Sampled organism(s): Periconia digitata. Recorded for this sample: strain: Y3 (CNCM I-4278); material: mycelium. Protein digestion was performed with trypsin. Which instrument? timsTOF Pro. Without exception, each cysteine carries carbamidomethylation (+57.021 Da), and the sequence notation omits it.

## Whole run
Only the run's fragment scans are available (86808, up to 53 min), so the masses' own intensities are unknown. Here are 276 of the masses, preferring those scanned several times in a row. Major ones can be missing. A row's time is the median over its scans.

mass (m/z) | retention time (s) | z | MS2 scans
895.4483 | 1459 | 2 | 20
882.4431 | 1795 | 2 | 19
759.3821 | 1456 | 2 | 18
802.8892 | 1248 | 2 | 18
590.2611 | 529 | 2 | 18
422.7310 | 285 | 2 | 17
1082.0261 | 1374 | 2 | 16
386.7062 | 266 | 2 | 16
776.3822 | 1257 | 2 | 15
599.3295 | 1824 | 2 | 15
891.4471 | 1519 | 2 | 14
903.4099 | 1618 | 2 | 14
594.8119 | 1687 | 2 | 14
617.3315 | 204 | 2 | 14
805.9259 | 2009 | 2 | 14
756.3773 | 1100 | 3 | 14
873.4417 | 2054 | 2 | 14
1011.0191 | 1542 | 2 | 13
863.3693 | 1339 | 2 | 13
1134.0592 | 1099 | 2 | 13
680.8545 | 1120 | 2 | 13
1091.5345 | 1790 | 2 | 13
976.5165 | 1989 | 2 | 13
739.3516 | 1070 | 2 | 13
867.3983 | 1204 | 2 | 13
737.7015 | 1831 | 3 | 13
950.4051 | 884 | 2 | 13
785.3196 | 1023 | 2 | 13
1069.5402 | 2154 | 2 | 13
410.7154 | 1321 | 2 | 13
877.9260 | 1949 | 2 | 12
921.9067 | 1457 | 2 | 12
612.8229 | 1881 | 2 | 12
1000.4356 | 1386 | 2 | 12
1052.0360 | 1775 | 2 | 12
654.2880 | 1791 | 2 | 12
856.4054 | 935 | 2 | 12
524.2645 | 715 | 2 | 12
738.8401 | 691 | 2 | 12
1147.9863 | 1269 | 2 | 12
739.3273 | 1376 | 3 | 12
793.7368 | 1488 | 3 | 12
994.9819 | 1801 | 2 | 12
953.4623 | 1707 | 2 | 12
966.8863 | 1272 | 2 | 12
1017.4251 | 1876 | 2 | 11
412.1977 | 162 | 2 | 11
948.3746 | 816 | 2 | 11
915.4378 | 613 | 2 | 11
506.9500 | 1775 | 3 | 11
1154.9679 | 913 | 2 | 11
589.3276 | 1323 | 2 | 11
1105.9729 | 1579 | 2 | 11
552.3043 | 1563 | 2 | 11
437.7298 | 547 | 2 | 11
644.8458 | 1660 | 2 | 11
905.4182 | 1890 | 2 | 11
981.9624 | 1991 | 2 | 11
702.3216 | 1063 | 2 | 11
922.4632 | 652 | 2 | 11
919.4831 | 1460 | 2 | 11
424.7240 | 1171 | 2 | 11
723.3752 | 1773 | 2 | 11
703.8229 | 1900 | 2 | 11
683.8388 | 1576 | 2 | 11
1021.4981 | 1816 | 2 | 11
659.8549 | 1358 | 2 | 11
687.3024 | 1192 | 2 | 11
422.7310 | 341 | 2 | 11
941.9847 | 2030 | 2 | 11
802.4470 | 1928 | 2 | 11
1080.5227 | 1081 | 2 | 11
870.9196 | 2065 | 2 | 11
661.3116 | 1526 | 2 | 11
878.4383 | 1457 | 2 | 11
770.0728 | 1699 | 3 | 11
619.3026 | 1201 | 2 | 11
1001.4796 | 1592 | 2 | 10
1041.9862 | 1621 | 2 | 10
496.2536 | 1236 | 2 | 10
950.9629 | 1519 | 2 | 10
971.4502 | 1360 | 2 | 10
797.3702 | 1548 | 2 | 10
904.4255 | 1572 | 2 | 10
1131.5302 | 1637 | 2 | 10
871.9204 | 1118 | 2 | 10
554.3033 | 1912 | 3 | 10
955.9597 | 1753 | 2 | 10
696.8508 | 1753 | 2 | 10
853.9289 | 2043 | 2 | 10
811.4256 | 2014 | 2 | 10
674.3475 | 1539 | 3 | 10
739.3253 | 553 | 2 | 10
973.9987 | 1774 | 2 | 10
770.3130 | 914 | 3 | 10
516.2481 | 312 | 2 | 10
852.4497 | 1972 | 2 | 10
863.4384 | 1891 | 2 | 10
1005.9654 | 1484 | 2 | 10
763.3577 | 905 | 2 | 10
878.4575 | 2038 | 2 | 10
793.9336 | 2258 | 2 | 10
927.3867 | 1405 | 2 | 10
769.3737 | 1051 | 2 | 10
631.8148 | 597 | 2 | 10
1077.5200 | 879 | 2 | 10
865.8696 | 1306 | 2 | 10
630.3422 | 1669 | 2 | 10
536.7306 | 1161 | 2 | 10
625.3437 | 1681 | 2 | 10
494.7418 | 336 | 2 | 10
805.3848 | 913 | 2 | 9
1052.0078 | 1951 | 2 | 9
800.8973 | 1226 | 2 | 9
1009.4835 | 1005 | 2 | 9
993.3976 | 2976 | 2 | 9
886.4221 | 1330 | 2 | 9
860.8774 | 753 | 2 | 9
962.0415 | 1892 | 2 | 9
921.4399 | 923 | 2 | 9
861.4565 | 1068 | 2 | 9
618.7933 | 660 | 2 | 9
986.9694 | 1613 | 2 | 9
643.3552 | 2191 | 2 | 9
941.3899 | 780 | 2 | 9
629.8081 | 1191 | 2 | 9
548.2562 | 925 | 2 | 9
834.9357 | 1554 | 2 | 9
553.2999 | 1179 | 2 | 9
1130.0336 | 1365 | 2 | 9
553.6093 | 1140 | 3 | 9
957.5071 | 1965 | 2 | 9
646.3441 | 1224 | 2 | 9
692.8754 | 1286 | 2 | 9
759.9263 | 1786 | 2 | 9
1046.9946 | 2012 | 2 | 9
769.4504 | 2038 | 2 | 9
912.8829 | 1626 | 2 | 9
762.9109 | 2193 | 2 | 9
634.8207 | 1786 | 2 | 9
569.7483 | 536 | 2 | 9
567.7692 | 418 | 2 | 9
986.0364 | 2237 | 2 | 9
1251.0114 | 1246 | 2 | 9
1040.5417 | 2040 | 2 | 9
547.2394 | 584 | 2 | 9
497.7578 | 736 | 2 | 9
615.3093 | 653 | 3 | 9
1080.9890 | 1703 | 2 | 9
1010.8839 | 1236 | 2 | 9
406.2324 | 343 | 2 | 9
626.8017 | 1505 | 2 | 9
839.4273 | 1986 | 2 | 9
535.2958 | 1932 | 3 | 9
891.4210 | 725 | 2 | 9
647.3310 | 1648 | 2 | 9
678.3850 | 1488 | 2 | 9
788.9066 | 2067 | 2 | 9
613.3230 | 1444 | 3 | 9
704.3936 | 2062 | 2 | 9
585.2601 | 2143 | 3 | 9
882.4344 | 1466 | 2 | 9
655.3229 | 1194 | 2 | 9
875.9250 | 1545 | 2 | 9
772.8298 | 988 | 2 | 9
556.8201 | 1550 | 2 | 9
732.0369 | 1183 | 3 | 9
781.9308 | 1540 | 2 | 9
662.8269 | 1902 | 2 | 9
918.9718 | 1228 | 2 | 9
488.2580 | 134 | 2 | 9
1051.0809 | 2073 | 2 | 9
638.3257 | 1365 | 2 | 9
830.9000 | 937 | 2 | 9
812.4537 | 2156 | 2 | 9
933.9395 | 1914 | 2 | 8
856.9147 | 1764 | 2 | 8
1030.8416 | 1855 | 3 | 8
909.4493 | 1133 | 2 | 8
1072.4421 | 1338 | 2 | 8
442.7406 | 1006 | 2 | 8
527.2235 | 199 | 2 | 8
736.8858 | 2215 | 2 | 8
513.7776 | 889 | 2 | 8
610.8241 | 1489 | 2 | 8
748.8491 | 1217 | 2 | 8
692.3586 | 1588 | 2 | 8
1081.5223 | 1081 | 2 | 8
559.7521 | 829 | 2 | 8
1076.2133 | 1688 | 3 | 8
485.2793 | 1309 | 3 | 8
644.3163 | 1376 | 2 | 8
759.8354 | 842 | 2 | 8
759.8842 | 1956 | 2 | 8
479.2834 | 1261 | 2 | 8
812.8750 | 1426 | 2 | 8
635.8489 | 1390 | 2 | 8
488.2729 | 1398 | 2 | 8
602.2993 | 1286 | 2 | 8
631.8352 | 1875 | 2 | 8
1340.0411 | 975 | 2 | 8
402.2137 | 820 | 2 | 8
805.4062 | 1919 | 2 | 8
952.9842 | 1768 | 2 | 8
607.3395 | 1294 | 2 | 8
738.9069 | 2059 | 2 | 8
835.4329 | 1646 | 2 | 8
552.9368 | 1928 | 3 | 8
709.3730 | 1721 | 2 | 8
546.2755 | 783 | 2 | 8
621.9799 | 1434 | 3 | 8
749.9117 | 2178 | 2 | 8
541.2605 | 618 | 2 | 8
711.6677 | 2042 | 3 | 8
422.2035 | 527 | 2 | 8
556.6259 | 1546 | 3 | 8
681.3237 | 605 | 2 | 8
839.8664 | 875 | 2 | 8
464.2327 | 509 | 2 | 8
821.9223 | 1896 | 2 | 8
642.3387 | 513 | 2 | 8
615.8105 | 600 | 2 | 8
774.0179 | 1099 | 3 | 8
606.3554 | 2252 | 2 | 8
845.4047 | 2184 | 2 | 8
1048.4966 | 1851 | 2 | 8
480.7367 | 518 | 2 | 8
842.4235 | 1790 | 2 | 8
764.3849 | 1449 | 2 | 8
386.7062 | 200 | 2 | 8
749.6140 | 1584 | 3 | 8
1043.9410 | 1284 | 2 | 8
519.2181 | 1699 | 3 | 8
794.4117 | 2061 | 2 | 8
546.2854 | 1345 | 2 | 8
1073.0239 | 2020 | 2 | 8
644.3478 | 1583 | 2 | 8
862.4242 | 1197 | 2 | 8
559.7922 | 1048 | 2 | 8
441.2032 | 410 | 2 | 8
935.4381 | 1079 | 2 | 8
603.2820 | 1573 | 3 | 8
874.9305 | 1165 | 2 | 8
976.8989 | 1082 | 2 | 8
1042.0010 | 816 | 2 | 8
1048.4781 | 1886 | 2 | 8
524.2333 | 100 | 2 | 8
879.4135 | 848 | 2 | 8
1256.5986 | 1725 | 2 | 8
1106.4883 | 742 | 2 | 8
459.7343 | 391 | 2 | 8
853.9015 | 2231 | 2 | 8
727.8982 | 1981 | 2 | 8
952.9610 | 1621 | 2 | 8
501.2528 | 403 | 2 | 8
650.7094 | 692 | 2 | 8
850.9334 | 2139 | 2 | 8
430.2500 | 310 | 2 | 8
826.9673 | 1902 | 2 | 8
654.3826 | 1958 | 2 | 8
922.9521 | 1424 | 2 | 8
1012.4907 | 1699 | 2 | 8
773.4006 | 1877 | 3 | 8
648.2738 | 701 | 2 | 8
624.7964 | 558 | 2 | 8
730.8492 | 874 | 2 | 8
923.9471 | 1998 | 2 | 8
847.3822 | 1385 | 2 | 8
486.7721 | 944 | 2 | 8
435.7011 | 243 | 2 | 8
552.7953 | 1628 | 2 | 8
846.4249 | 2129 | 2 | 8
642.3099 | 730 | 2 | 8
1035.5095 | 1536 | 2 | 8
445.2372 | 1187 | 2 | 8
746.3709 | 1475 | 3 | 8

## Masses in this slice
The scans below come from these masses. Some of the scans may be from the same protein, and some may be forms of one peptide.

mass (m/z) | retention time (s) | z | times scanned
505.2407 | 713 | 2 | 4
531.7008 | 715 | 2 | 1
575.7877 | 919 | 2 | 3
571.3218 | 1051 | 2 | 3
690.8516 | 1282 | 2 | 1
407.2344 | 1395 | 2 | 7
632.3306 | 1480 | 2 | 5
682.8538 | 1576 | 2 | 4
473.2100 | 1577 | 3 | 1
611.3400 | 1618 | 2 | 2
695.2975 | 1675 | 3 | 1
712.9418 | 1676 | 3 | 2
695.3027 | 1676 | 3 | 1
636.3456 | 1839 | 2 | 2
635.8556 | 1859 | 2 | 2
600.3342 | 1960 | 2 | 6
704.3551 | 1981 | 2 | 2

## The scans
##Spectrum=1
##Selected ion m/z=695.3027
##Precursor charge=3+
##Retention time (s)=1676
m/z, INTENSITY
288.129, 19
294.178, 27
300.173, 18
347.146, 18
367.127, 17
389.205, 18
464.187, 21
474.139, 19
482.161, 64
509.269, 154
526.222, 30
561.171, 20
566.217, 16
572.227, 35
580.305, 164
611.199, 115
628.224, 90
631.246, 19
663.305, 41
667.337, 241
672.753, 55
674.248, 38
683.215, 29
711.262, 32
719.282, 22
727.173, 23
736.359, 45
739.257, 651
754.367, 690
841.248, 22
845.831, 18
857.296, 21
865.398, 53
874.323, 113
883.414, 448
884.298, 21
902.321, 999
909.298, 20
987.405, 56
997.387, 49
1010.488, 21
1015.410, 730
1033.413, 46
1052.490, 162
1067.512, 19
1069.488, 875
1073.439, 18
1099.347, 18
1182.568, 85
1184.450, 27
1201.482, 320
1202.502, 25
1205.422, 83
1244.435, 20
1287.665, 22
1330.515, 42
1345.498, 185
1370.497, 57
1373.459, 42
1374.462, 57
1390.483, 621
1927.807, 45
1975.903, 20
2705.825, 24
Candidate peptides:
* HNDDEQYIWESSAGGTFK - high
Source protein: Histidine kinase/HSP90-like ATPase domain-containing protein (PDIGIT_LOCUS8746, A0A9W4XS87)
Assigned peaks:
ion	m/z
y2	294.178
y5	509.269
y6	580.305
y7	667.337
y8	754.367
y9	883.414
y10	1069.488
y11	1182.568
b4	482.161
b5	611.199
b6	739.257
b7	902.321
b8	1015.410
b9	1201.482
b10	1330.515
y8-H2O	736.359
y9-H2O	865.398
b8-H2O	997.387
b9-NH3	1184.450
a6	711.262
a7	874.323
a8	987.405

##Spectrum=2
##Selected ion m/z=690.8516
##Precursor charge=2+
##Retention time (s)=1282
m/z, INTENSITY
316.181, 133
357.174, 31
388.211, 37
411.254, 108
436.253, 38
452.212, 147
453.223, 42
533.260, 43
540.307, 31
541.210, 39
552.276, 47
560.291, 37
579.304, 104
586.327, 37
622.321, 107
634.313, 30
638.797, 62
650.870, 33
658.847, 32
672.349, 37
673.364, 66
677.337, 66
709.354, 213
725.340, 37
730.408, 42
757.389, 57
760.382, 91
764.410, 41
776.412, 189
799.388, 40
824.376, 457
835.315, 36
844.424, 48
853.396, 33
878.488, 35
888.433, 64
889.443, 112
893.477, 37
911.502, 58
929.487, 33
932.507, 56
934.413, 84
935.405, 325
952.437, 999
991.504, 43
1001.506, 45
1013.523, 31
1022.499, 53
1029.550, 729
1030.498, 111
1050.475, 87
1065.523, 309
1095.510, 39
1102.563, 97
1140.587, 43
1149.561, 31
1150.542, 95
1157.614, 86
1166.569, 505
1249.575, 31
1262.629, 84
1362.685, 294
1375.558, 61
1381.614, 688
Candidate peptides:
* TLTIQDSGIGM[Oxidation]TK - high
Source protein: Histidine kinase/HSP90-like ATPase domain-containing protein (PDIGIT_LOCUS8746, A0A9W4XS87)
Assigned peaks:
ion	m/z
y4	452.212
y6	622.321
y7	709.354
y8	824.376
y9	952.437
y10	1065.523
y10++	533.260
y11	1166.569
b3	316.181
b6	672.349
b9	929.487
y8-CH4SO	760.382
y9-CH4SO	888.433
y9-H2O	934.413
y9-NH3	935.405
y11-CH4SO	1102.563
y11-NH3	1149.561
y12-NH3	1262.629
b4-H2O	411.254
b5-NH3	540.307
b8-NH3	799.388
parent-CH4SO++	658.847
int. IQD	357.174

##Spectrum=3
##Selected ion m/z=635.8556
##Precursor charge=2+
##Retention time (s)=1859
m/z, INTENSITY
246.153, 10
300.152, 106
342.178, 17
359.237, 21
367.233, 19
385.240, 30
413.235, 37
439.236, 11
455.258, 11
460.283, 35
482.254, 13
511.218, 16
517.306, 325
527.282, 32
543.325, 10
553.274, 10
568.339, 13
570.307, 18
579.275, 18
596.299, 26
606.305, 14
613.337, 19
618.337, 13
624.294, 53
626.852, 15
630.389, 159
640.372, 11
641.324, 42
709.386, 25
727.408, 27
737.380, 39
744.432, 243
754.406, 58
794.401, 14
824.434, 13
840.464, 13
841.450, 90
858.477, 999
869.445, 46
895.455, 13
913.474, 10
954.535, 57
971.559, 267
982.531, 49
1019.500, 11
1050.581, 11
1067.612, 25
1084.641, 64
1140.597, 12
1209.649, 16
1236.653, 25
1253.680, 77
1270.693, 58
Candidate peptides:
* ADLINNLGTIAR - high
Source protein: Histidine kinase/HSP90-like ATPase domain-containing protein (PDIGIT_LOCUS8746, A0A9W4XS87)
Assigned peaks:
ion	m/z
y2	246.153
y3	359.237
y4	460.283
y5	517.306
y6	630.389
y7	744.432
y8	858.477
y9	971.559
y10	1084.641
b3	300.152
b4	413.235
b5	527.282
b6	641.324
b7	754.406
y7-NH3	727.408
y8-H2O	840.464
y8-NH3	841.450
y9-NH3	954.535
y10-NH3	1067.612
b6-NH3	624.294
b7-NH3	737.380
b8-NH3	794.401
b9-NH3	895.455
a4	385.240
parent-H2O++	626.852
int. INN	342.178
int. LINN	455.258

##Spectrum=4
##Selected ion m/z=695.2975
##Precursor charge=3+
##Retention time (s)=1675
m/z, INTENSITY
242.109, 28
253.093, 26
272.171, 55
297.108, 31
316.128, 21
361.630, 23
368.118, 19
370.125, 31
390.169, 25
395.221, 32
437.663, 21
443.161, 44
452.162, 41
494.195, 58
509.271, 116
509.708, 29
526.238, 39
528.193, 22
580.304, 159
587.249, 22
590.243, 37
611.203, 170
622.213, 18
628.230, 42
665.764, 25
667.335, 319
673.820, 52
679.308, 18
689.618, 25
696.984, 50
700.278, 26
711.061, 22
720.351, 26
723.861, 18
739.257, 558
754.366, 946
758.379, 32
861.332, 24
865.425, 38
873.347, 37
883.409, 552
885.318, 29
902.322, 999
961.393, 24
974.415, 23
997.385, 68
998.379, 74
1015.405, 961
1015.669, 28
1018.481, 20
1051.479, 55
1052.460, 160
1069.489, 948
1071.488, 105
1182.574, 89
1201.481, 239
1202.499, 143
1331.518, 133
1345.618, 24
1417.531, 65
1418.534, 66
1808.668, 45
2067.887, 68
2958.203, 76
The same precursor as scan 1 and at about the same time. Recurring here: that scan's b9, y5, y6, y7, y8, y9, y10 and y11.
Candidate peptides:
* HNDDEQYIWESSAGGTFK - high
Source protein: Histidine kinase/HSP90-like ATPase domain-containing protein (PDIGIT_LOCUS8746, A0A9W4XS87)
Assigned peaks:
ion	m/z
y3	395.221
y5	509.271
y6	580.304
y7	667.335
y8	754.366
y9	883.409
y10	1069.489
y11	1182.574
y12	1345.618
b5	611.203
b6	739.257
b7	902.322
b8	1015.405
b9	1201.481
b10++	665.764
y10-H2O	1051.479
y10-NH3	1052.460
y10-H2O++	526.238
b8-H2O	997.385
b8-NH3	998.379
b11-H2O++	700.278
parent-NH3+++	689.618
int. WE	316.128

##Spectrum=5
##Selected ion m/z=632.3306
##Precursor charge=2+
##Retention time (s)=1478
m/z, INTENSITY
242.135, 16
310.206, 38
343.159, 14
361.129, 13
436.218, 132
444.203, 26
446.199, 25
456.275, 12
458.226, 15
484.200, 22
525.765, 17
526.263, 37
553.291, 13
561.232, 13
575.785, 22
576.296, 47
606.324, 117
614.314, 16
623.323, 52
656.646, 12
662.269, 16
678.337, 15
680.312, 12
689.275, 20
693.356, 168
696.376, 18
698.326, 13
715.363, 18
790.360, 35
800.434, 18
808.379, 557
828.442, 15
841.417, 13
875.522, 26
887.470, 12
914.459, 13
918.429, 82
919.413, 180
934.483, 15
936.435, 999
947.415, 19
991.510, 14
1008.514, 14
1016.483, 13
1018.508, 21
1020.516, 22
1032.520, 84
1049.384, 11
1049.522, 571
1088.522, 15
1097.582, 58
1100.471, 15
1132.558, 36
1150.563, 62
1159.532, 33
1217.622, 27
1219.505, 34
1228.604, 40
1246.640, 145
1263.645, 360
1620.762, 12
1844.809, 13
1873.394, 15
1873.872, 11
Candidate peptides:
* LTIQDSGIGMTK - high
Source protein: Histidine kinase/HSP90-like ATPase domain-containing protein (PDIGIT_LOCUS8746, A0A9W4XS87)
Assigned peaks:
ion	m/z
y4	436.218
y6	606.324
y7	693.356
y8	808.379
y9	936.435
y10	1049.522
y11	1150.563
y11++	575.785
b4	456.275
b7	715.363
b8	828.442
b10	1016.483
y8-H2O	790.360
y9-H2O	918.429
y9-NH3	919.413
y11-H2O	1132.558
b3-H2O	310.206
b5-H2O	553.291
b7-NH3	698.326
parent-H2O++	623.323
parent	1263.645
int. IQDS	444.203

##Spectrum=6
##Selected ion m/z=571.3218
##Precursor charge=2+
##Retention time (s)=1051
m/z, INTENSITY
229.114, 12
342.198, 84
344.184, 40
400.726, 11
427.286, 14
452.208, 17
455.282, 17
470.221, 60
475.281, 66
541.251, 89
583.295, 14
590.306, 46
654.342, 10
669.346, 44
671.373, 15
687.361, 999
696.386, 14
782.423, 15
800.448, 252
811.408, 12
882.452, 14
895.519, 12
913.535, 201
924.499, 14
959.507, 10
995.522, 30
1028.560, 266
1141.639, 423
Candidate peptides:
* IDIIPDKEAK - high
Source protein: Histidine kinase/HSP90-like ATPase domain-containing protein (PDIGIT_LOCUS8746, A0A9W4XS87)
Assigned peaks:
ion	m/z
y4	475.281
y5	590.306
y6	687.361
y6++	344.184
y7	800.448
y7++	400.726
y8	913.535
y9	1028.560
b2	229.114
b3	342.198
b4	455.282
b8	924.499
b9	995.522
y6-H2O	669.346
y7-H2O	782.423
y8-H2O	895.519
a4	427.286
parent	1141.639
int. PDKE	470.221

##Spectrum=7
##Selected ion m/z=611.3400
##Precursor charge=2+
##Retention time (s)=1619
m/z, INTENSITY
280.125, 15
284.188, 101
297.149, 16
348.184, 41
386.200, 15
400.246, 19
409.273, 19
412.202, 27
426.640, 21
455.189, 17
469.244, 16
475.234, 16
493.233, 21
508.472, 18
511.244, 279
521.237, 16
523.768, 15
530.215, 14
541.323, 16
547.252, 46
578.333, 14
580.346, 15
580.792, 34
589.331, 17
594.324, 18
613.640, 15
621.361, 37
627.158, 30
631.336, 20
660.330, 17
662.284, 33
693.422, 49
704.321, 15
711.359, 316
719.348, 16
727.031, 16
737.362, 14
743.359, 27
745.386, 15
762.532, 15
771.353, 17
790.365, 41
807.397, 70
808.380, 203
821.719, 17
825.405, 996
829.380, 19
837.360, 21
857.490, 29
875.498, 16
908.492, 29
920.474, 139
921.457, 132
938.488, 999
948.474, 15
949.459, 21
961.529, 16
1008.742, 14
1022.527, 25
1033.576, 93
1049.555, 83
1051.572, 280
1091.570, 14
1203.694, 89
Candidate peptides:
* GLIINTVYSNK - high
Source protein: Histidine kinase/HSP90-like ATPase domain-containing protein (PDIGIT_LOCUS8746, A0A9W4XS87)
Assigned peaks:
ion	m/z
y3	348.184
y4	511.244
y6	711.359
y7	825.405
y8	938.488
y9	1051.572
b9	961.529
y4-H2O	493.233
y5-NH3++	297.149
y7-H2O	807.397
y7-NH3	808.380
y8-H2O	920.474
y8-NH3	921.457
b7-H2O	693.422

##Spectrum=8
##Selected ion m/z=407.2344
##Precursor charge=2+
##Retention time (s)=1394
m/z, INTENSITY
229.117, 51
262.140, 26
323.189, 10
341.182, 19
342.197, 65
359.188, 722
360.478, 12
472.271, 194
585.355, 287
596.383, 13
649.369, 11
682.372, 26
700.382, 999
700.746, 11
Relative to scan 6, the neutral mass is about 328.17 Da lighter. Shared peaks include scan 6's b2 and b3. Moved by the same mass: scan 6's y6 to 359.188 (y3 here), y7 to 472.271 (y4 here), y8 to 585.355 (y5 here), y9 to 700.382 (y6 here).
Candidate peptides:
* IDIIPDK - high
Source protein: Histidine kinase/HSP90-like ATPase domain-containing protein (PDIGIT_LOCUS8746, A0A9W4XS87)
Assigned peaks:
ion	m/z
y2	262.140
y3	359.188
y4	472.271
y5	585.355
y6	700.382
b2	229.117
b3	342.197
y3-H2O	341.182
y6-H2O	682.372

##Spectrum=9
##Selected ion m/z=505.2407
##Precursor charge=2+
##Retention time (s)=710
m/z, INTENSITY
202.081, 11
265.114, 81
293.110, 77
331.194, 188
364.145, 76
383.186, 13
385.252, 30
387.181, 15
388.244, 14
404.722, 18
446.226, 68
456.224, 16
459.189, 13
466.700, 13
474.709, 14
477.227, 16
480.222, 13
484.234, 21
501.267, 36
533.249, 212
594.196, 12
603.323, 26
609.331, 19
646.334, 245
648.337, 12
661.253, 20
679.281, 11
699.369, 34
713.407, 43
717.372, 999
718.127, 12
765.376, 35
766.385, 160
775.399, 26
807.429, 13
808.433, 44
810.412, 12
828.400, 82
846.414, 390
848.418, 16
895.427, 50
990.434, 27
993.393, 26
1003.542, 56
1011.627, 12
Candidate peptides:
* YEALSDPSK - high
Source protein: Histidine kinase/HSP90-like ATPase domain-containing protein (PDIGIT_LOCUS8746, A0A9W4XS87)
Assigned peaks:
ion	m/z
y3	331.194
y4	446.226
y5	533.249
y6	646.334
y7	717.372
y8	846.414
b2	293.110
b3	364.145
b4	477.227
b6	679.281
y7-H2O	699.369
y8-H2O	828.400
a2	265.114
int. ALSD	387.181

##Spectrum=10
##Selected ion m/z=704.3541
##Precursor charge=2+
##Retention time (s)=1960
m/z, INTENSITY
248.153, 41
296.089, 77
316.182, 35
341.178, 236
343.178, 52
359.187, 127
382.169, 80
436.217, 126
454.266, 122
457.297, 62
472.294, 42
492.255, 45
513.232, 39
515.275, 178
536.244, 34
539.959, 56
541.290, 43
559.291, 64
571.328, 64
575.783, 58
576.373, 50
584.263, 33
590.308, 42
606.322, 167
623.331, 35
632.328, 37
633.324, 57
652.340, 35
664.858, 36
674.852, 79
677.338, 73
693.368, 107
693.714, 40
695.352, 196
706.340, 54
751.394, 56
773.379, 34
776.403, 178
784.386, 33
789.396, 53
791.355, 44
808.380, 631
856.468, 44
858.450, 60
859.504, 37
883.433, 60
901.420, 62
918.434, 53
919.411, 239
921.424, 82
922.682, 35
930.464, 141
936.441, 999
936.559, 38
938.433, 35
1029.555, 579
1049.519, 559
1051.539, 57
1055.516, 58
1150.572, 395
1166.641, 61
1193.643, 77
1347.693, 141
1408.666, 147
Relative to scan 5, the neutral mass is about 144.05 Da heavier. Recurring here: that scan's y4, y6, y7, y8, y9, y10, y11 and y11++.
Candidate peptides:
* [Carbamyl]-TLTIQDSGIGMTK - fairly high
Source protein: Histidine kinase/HSP90-like ATPase domain-containing protein (PDIGIT_LOCUS8746, A0A9W4XS87)
Assigned peaks:
ion	m/z
y4	436.217
y6	606.322
y7	693.368
y8	808.380
y9	936.441
y10	1049.519
y11	1150.572
y11++	575.783
y12++	632.328
b3	359.187
y8-NH3	791.355
y9-H2O	918.434
y9-NH3	919.411
y12-H2O++	623.331
b3-H2O	341.178
b4-H2O	454.266
b7-H2O	784.386
parent-H2O++	695.352

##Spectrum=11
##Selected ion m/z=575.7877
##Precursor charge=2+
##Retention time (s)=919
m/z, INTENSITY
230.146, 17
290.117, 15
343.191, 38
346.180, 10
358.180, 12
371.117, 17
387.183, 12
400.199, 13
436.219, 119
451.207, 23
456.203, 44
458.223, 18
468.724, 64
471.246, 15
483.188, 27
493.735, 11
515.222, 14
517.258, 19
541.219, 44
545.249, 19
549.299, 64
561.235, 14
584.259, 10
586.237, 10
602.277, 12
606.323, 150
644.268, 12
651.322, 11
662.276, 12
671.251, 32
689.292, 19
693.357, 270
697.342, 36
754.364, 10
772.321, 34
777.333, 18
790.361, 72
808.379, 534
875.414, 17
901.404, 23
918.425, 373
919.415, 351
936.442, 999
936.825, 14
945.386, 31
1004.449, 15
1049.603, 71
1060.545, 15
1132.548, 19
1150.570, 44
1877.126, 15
Against scan 5, this peptide measures about 113.09 Da lighter. Shared peaks include scan 5's y4, y6, y7, y8 and y9. Shifted by that mass: scan 5's b4 to 343.191 (b3 here), b7 to 602.277 (b6 here).
Candidate peptides:
* TIQDSGIGMTK - high
Source protein: Histidine kinase/HSP90-like ATPase domain-containing protein (PDIGIT_LOCUS8746, A0A9W4XS87)
Assigned peaks:
ion	m/z
y4	436.219
y5	549.299
y6	606.323
y7	693.357
y8	808.379
y9	936.442
y9++	468.724
b3	343.191
b4	458.223
b5	545.249
b6	602.277
b10	1004.449
y2-H2O	230.146
y8-H2O	790.361
y9-H2O	918.425
y9-NH3	919.415
b6-H2O	584.259
b7-H2O	697.342
b8-H2O	754.364
a5	517.258
parent	1150.570
int. GMT	290.117

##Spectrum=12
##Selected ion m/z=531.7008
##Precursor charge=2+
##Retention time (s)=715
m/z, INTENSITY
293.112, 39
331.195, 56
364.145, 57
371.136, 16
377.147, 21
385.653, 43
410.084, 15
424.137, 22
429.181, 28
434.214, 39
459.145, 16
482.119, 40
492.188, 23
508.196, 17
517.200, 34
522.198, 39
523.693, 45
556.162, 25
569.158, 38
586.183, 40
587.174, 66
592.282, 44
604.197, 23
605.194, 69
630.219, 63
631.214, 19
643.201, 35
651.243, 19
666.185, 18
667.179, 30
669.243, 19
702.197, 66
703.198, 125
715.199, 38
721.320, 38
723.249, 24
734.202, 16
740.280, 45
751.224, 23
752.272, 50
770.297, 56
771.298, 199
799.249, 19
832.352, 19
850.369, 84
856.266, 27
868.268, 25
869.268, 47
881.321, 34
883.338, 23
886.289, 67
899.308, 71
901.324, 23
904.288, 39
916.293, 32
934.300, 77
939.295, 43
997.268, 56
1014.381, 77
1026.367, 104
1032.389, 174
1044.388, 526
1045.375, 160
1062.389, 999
Candidate peptides: unknown

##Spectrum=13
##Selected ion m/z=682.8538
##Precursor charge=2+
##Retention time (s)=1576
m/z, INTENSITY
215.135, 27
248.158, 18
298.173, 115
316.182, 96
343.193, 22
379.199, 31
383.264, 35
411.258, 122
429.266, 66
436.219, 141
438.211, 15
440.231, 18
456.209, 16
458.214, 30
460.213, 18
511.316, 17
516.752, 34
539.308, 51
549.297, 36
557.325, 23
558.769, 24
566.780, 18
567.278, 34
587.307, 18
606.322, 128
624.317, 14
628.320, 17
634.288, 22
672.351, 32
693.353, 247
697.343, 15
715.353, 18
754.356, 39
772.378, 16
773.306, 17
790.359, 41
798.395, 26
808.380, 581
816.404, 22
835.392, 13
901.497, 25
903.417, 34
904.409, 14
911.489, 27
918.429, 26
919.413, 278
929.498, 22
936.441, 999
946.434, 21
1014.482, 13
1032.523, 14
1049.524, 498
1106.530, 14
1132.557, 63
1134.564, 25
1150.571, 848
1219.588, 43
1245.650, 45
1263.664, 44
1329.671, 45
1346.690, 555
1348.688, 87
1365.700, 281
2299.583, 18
Relative to scan 2, this peptide measures about 16.00 Da lighter. Shared peaks include scan 2's b3, b6 and b9. Moved by the same mass: that scan's y4 to 436.219, y6 to 606.322, y7 to 693.353, y8 to 808.380, y9 to 936.441.
Candidate peptides:
* TLTIQDSGIGMTK - high
Source protein: Histidine kinase/HSP90-like ATPase domain-containing protein (PDIGIT_LOCUS8746, A0A9W4XS87)
Assigned peaks:
ion	m/z
y2	248.158
y3	379.199
y4	436.219
y5	549.297
y6	606.322
y7	693.353
y8	808.380
y9	936.441
y10	1049.524
y11	1150.571
y12	1263.664
b2	215.135
b3	316.182
b4	429.266
b5	557.325
b6	672.351
b8	816.404
b9	929.498
y8-H2O	790.359
y9-H2O	918.429
y9-NH3	919.413
y9-NH3++	460.213
y10-NH3++	516.752
y11-H2O	1132.557
y11-H2O++	566.780
y11-NH3++	567.278
y12-H2O	1245.650
b3-H2O	298.173
b4-H2O	411.258
b5-H2O	539.308
b8-H2O	798.395
b9-H2O	911.489
a9	901.497
int. TIQ	343.193

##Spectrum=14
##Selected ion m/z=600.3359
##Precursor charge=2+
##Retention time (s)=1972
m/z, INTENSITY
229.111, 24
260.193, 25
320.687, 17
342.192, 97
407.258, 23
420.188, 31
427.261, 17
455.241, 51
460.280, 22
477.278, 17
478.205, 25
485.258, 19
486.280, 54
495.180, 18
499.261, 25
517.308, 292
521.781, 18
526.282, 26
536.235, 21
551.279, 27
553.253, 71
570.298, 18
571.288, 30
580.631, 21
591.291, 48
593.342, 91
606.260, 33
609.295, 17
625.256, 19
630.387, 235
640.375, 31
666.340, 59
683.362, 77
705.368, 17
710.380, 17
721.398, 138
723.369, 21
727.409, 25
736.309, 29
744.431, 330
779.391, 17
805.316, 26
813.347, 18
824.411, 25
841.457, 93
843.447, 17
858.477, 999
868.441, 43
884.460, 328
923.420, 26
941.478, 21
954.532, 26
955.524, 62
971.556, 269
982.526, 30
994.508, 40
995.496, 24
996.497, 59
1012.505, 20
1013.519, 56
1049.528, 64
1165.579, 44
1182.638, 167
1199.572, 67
Against scan 3, this peptide measures about 71.04 Da lighter. Recurring here: scan 3's y4, y5, y6, y7, y8 and y9. Shifted by that mass: that scan's b6 to 570.298 (b5 here), b7 to 683.362 (b6 here).
Candidate peptides:
* DLINNLGTIAR - high
Source protein: Histidine kinase/HSP90-like ATPase domain-containing protein (PDIGIT_LOCUS8746, A0A9W4XS87)
Assigned peaks:
ion	m/z
y4	460.280
y5	517.308
y6	630.387
y7	744.431
y8	858.477
y9	971.556
y9++	486.280
b5	570.298
b6	683.362
b8	841.457
b9	954.532
y7-NH3	727.409
y9-H2O++	477.278
b5-NH3	553.253
b6-NH3	666.340
b7-NH3	723.369
b8-NH3	824.411

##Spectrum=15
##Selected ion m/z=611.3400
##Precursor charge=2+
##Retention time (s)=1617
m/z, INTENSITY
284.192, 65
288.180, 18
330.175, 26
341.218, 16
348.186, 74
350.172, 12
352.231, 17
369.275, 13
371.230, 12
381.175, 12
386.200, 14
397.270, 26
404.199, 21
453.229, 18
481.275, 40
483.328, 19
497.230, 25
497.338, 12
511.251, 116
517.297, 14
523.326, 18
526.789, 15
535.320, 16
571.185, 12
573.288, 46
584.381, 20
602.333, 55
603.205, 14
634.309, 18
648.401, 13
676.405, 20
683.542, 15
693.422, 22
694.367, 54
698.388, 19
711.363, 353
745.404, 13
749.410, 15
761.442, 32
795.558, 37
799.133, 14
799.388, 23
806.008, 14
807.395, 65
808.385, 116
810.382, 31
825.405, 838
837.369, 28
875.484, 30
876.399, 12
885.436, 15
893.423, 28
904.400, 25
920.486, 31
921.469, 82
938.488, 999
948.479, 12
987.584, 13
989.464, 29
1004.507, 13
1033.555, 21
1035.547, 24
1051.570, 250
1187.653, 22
The same precursor as scan 7 and at about the same time. The peaks in common include scan 7's y3, y4, y6, y7, y8 and y9.
Candidate peptides:
* GLIINTVYSNK - high
Source protein: Histidine kinase/HSP90-like ATPase domain-containing protein (PDIGIT_LOCUS8746, A0A9W4XS87)
Assigned peaks:
ion	m/z
y3	348.186
y4	511.251
y6	711.363
y7	825.405
y8	938.488
y9	1051.570
b3	284.192
y3-H2O	330.175
y7-H2O	807.395
y7-NH3	808.385
y7-H2O++	404.199
y8-H2O	920.486
y8-NH3	921.469
y9-H2O	1033.555
b7-H2O	693.422
parent-H2O++	602.333
int. IIN	341.218

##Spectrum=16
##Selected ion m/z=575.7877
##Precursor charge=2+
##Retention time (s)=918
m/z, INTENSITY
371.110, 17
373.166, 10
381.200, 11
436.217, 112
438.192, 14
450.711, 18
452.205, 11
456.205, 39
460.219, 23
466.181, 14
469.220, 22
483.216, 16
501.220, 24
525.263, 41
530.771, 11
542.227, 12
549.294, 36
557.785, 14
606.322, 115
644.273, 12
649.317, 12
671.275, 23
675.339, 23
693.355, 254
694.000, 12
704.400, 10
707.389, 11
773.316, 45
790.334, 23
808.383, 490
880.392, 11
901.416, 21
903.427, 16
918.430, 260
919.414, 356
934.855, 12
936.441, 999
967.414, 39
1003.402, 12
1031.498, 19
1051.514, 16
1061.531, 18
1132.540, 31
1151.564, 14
Same precursor as scan 11 and at about the same time. The peaks in common include that scan's y4, y5, y6, y7, y8 and y9.
Candidate peptides:
* TIQDSGIGMTK - high
Source protein: Histidine kinase/HSP90-like ATPase domain-containing protein (PDIGIT_LOCUS8746, A0A9W4XS87)
Assigned peaks:
ion	m/z
y4	436.217
y5	549.294
y6	606.322
y7	693.355
y8	808.383
y9	936.441
y10++	525.263
b9	903.427
y7-H2O	675.339
y9-H2O	918.430
y9-NH3	919.414
y10-H2O	1031.498
int. DSGI	373.166

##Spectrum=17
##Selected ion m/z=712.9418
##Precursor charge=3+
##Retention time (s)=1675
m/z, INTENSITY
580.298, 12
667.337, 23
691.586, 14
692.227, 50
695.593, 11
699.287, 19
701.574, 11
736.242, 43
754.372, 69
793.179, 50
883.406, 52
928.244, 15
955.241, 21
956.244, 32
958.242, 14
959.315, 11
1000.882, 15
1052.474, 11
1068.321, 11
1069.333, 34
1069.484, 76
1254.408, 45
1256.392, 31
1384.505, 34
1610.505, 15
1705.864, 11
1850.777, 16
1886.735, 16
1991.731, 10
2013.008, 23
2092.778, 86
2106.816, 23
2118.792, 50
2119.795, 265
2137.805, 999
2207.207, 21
Candidate peptides:
* HNDDEQYIWESSAGGTFK, carrying an iron(III) ion in place of three protons (+52.911 Da) at an undetermined site - low
Source protein: Histidine kinase/HSP90-like ATPase domain-containing protein (PDIGIT_LOCUS8746, A0A9W4XS87), if the peptide is right
Assigned peaks:
ion	m/z
y6	580.298
y7	667.337
y8	754.372
y9	883.406
y10	1069.484
b7	955.241
b8	1068.321
b9	1254.408
b10++	692.227
y10-NH3	1052.474
b13-H2O	1610.505

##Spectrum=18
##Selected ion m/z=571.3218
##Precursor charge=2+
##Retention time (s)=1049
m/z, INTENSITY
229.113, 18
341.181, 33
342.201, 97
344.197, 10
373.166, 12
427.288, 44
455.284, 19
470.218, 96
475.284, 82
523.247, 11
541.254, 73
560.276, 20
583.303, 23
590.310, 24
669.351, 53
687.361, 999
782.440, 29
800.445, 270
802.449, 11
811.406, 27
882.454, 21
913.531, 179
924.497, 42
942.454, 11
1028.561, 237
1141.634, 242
Same precursor as scan 6 and at about the same time. The peaks in common include scan 6's b4, b8, y4, y5, y6, y7, y8 and y9.
Candidate peptides:
* IDIIPDKEAK - high
Source protein: Histidine kinase/HSP90-like ATPase domain-containing protein (PDIGIT_LOCUS8746, A0A9W4XS87)
Assigned peaks:
ion	m/z
y4	475.284
y5	590.310
y6	687.361
y7	800.445
y8	913.531
y9	1028.561
b2	229.113
b3	342.201
b4	455.284
b8	924.497
y6-H2O	669.351
y7-H2O	782.440
a4	427.288
parent	1141.634
int. PDK	341.181
int. DKE	373.166
int. PDKE	470.218
int. PDKEA	541.254

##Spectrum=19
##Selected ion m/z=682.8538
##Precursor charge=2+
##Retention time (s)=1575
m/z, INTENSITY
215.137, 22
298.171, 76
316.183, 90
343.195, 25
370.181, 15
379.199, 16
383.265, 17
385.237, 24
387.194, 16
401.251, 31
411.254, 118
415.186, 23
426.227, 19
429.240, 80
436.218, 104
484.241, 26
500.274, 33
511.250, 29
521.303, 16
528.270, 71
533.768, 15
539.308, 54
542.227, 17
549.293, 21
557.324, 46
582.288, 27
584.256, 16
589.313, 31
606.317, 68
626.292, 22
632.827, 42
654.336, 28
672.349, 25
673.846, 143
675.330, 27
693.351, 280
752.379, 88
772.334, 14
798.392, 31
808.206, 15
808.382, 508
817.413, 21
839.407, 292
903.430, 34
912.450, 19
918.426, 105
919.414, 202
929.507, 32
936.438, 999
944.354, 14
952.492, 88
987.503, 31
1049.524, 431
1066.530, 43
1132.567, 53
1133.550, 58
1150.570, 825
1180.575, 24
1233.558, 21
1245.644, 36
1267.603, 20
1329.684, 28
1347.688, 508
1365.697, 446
The same precursor as scan 13 and at about the same time. Shared peaks include that scan's y4, y5, y6, y7, y8, y9, y10 and y11.
Candidate peptides:
* TLTIQDSGIGMTK - high
Source protein: Histidine kinase/HSP90-like ATPase domain-containing protein (PDIGIT_LOCUS8746, A0A9W4XS87)
Assigned peaks:
ion	m/z
y3	379.199
y4	436.218
y5	549.293
y6	606.317
y7	693.351
y8	808.382
y9	936.438
y10	1049.524
y11	1150.570
b2	215.137
b3	316.183
b5	557.324
b6	672.349
y7-H2O	675.330
y9-H2O	918.426
y9-NH3	919.414
y11-H2O	1132.567
y11-NH3	1133.550
y12-H2O	1245.644
b3-H2O	298.171
b4-H2O	411.254
b5-H2O	539.308
b6-H2O	654.336
b8-H2O	798.392
b9-NH3	912.450
parent-H2O++	673.846
int. TIQ	343.195

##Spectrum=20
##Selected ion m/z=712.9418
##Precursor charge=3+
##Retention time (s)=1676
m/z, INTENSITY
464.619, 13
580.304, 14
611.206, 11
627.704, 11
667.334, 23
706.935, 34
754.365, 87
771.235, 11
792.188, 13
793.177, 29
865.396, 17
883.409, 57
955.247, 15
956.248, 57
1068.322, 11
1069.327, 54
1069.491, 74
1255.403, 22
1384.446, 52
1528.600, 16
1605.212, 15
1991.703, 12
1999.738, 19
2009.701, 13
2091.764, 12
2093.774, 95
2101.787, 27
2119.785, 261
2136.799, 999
Candidate peptides:
* HNDDEQYIWESSAGGTFK and an iron(III) ion in place of three protons (+52.911 Da), position not fixed by the fragments - low
Source protein: Histidine kinase/HSP90-like ATPase domain-containing protein (PDIGIT_LOCUS8746, A0A9W4XS87), if the peptide is right
Assigned peaks:
ion	m/z
y6	580.304
y7	667.334
y8	754.365
y9	883.409
y10	1069.491
y17	1999.738
b6	792.188
b7	955.247
b8	1068.322
b9++	627.704
y9-H2O	865.396
parent-H2O+++	706.935
parent	2136.799

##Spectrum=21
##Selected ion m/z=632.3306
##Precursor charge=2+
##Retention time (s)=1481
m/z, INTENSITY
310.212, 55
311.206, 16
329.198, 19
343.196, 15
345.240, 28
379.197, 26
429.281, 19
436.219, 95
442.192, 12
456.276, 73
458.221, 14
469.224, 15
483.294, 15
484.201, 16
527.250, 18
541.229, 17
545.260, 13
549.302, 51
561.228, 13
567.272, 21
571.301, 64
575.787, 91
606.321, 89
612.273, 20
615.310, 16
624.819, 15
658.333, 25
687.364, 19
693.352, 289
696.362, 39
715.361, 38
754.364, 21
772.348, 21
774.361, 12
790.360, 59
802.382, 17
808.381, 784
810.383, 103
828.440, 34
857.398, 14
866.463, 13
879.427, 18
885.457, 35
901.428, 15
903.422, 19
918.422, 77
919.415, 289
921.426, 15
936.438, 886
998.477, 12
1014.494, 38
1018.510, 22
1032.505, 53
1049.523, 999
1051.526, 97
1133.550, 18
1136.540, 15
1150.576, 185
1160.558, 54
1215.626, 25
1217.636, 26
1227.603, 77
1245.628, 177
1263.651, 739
Same precursor as scan 5 and at about the same time. Shared peaks include that scan's y4, y6, y7, y8, y9, y10, y11 and y11++.
Candidate peptides:
* LTIQDSGIGMTK - high
Source protein: Histidine kinase/HSP90-like ATPase domain-containing protein (PDIGIT_LOCUS8746, A0A9W4XS87)
Assigned peaks:
ion	m/z
y3	379.197
y4	436.219
y5	549.302
y6	606.321
y7	693.352
y8	808.381
y9	936.438
y10	1049.523
y11	1150.576
y11++	575.787
b4	456.276
b5	571.301
b6	658.333
b7	715.361
b8	828.440
b9	885.457
y8-H2O	790.360
y9-H2O	918.422
y9-NH3	919.415
y10-NH3	1032.505
y11-NH3	1133.550
y11-NH3++	567.272
b3-H2O	310.212
b10-H2O	998.477
a7	687.364
parent	1263.651
int. TIQ	343.196
int. TIQD	458.221

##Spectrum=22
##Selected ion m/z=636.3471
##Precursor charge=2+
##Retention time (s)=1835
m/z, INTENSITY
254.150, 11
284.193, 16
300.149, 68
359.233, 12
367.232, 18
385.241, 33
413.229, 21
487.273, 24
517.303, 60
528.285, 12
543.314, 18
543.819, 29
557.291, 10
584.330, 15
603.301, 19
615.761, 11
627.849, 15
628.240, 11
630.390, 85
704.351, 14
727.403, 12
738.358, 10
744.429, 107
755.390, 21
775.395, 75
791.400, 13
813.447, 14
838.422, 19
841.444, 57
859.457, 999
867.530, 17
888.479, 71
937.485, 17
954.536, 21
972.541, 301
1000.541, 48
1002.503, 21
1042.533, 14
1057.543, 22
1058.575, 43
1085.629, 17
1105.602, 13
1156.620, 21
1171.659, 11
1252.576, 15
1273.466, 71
Compared with scan 3, this peptide measures about 0.98 Da heavier. Recurring here: scan 3's b3, b4, y3, y5, y6 and y7. Moved by the same mass: that scan's b7 to 755.390, y8 to 859.457, y9 to 972.541, y10 to 1085.629.
Candidate peptides:
* ADLIN[Deamidated]NLGTIAR - high
Source protein: Histidine kinase/HSP90-like ATPase domain-containing protein (PDIGIT_LOCUS8746, A0A9W4XS87)
Assigned peaks:
ion	m/z
y3	359.233
y5	517.303
y6	630.390
y7	744.429
y8	859.457
y9	972.541
y10	1085.629
y10++	543.314
b3	300.149
b4	413.229
b7	755.390
y7-NH3	727.403
y8-H2O	841.444
y9-H2O	954.536
b7-NH3	738.358
a4	385.241

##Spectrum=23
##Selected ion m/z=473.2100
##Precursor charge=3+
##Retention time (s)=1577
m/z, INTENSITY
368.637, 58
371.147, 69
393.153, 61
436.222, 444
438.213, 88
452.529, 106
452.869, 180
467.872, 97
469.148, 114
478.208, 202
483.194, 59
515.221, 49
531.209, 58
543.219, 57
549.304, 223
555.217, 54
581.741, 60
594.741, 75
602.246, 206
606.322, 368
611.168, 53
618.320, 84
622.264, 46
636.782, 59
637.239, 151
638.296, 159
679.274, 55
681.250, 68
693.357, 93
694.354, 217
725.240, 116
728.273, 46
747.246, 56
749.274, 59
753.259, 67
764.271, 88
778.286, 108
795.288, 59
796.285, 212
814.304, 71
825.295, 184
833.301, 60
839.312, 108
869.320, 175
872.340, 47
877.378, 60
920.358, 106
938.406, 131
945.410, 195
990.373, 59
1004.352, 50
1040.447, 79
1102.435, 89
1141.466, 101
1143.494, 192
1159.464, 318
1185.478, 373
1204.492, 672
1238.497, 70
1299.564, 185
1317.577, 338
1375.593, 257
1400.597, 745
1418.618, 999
Compared with scan 13, the neutral mass is about 52.92 Da heavier. Recurring here: that scan's y4, y5, y6 and y7. Moved by the same mass: scan 13's b8 to 869.320, y10 to 1102.435.
Candidate peptides:
* TLTIQDSGIGMTK and an iron(III) ion in place of three protons (+52.911 Da), position not fixed by the fragments - fairly high
Source protein: Histidine kinase/HSP90-like ATPase domain-containing protein (PDIGIT_LOCUS8746, A0A9W4XS87)
Assigned peaks:
ion	m/z
y4	436.222
y5	549.304
y6	606.322
y7	693.357
y10	1102.435
y11++	602.246
b8	869.320
y11-H2O	1185.478

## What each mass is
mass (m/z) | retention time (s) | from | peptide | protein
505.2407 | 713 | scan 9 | YEALSDPSK | Histidine kinase/HSP90-like ATPase domain-containing protein (A0A9W4XS87)
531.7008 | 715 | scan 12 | not assigned | -
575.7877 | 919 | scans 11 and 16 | TIQDSGIGMTK | Histidine kinase/HSP90-like ATPase domain-containing protein (A0A9W4XS87)
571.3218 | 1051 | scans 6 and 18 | IDIIPDKEAK | Histidine kinase/HSP90-like ATPase domain-containing protein (A0A9W4XS87)
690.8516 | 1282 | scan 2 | TLTIQDSGIGM[Oxidation]TK | Histidine kinase/HSP90-like ATPase domain-containing protein (A0A9W4XS87)
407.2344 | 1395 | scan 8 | IDIIPDK | Histidine kinase/HSP90-like ATPase domain-containing protein (A0A9W4XS87)
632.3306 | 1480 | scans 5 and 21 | LTIQDSGIGMTK | Histidine kinase/HSP90-like ATPase domain-containing protein (A0A9W4XS87)
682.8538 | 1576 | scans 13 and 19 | TLTIQDSGIGMTK | Histidine kinase/HSP90-like ATPase domain-containing protein (A0A9W4XS87)
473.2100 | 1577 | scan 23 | TLTIQDSGIGMTK, carrying an iron(III) ion in place of three protons (+52.911 Da) at an undetermined site | Histidine kinase/HSP90-like ATPase domain-containing protein (A0A9W4XS87)
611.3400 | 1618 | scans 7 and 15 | GLIINTVYSNK | Histidine kinase/HSP90-like ATPase domain-containing protein (A0A9W4XS87)
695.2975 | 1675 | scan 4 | HNDDEQYIWESSAGGTFK | Histidine kinase/HSP90-like ATPase domain-containing protein (A0A9W4XS87)
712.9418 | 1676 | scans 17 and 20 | HNDDEQYIWESSAGGTFK with an iron(III) ion in place of three protons (+52.911 Da) (unlocalised) (only a guess) | Histidine kinase/HSP90-like ATPase domain-containing protein (A0A9W4XS87), if the peptide is right
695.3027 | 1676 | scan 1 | HNDDEQYIWESSAGGTFK | Histidine kinase/HSP90-like ATPase domain-containing protein (A0A9W4XS87)
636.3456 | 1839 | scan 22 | ADLIN[Deamidated]NLGTIAR | Histidine kinase/HSP90-like ATPase domain-containing protein (A0A9W4XS87)
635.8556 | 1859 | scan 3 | ADLINNLGTIAR | Histidine kinase/HSP90-like ATPase domain-containing protein (A0A9W4XS87)
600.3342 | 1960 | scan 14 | DLINNLGTIAR | Histidine kinase/HSP90-like ATPase domain-containing protein (A0A9W4XS87)
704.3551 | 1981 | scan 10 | [Carbamyl]-TLTIQDSGIGMTK | Histidine kinase/HSP90-like ATPase domain-containing protein (A0A9W4XS87)

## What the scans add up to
- Scans 1, 2, 3, 4, 5, 6, 7, 8, 9, 10, 11, 13, 14, 15, 16, 18, 19, 21, 22 and 23: 10 peptides of Histidine kinase/HSP90-like ATPase domain-containing protein (PDIGIT_LOCUS8746, A0A9W4XS87). These scans cover residues 17-27, 47-55, 64-98 and 140-157 of its 702 residues. Scans 17 and 20 may belong here too.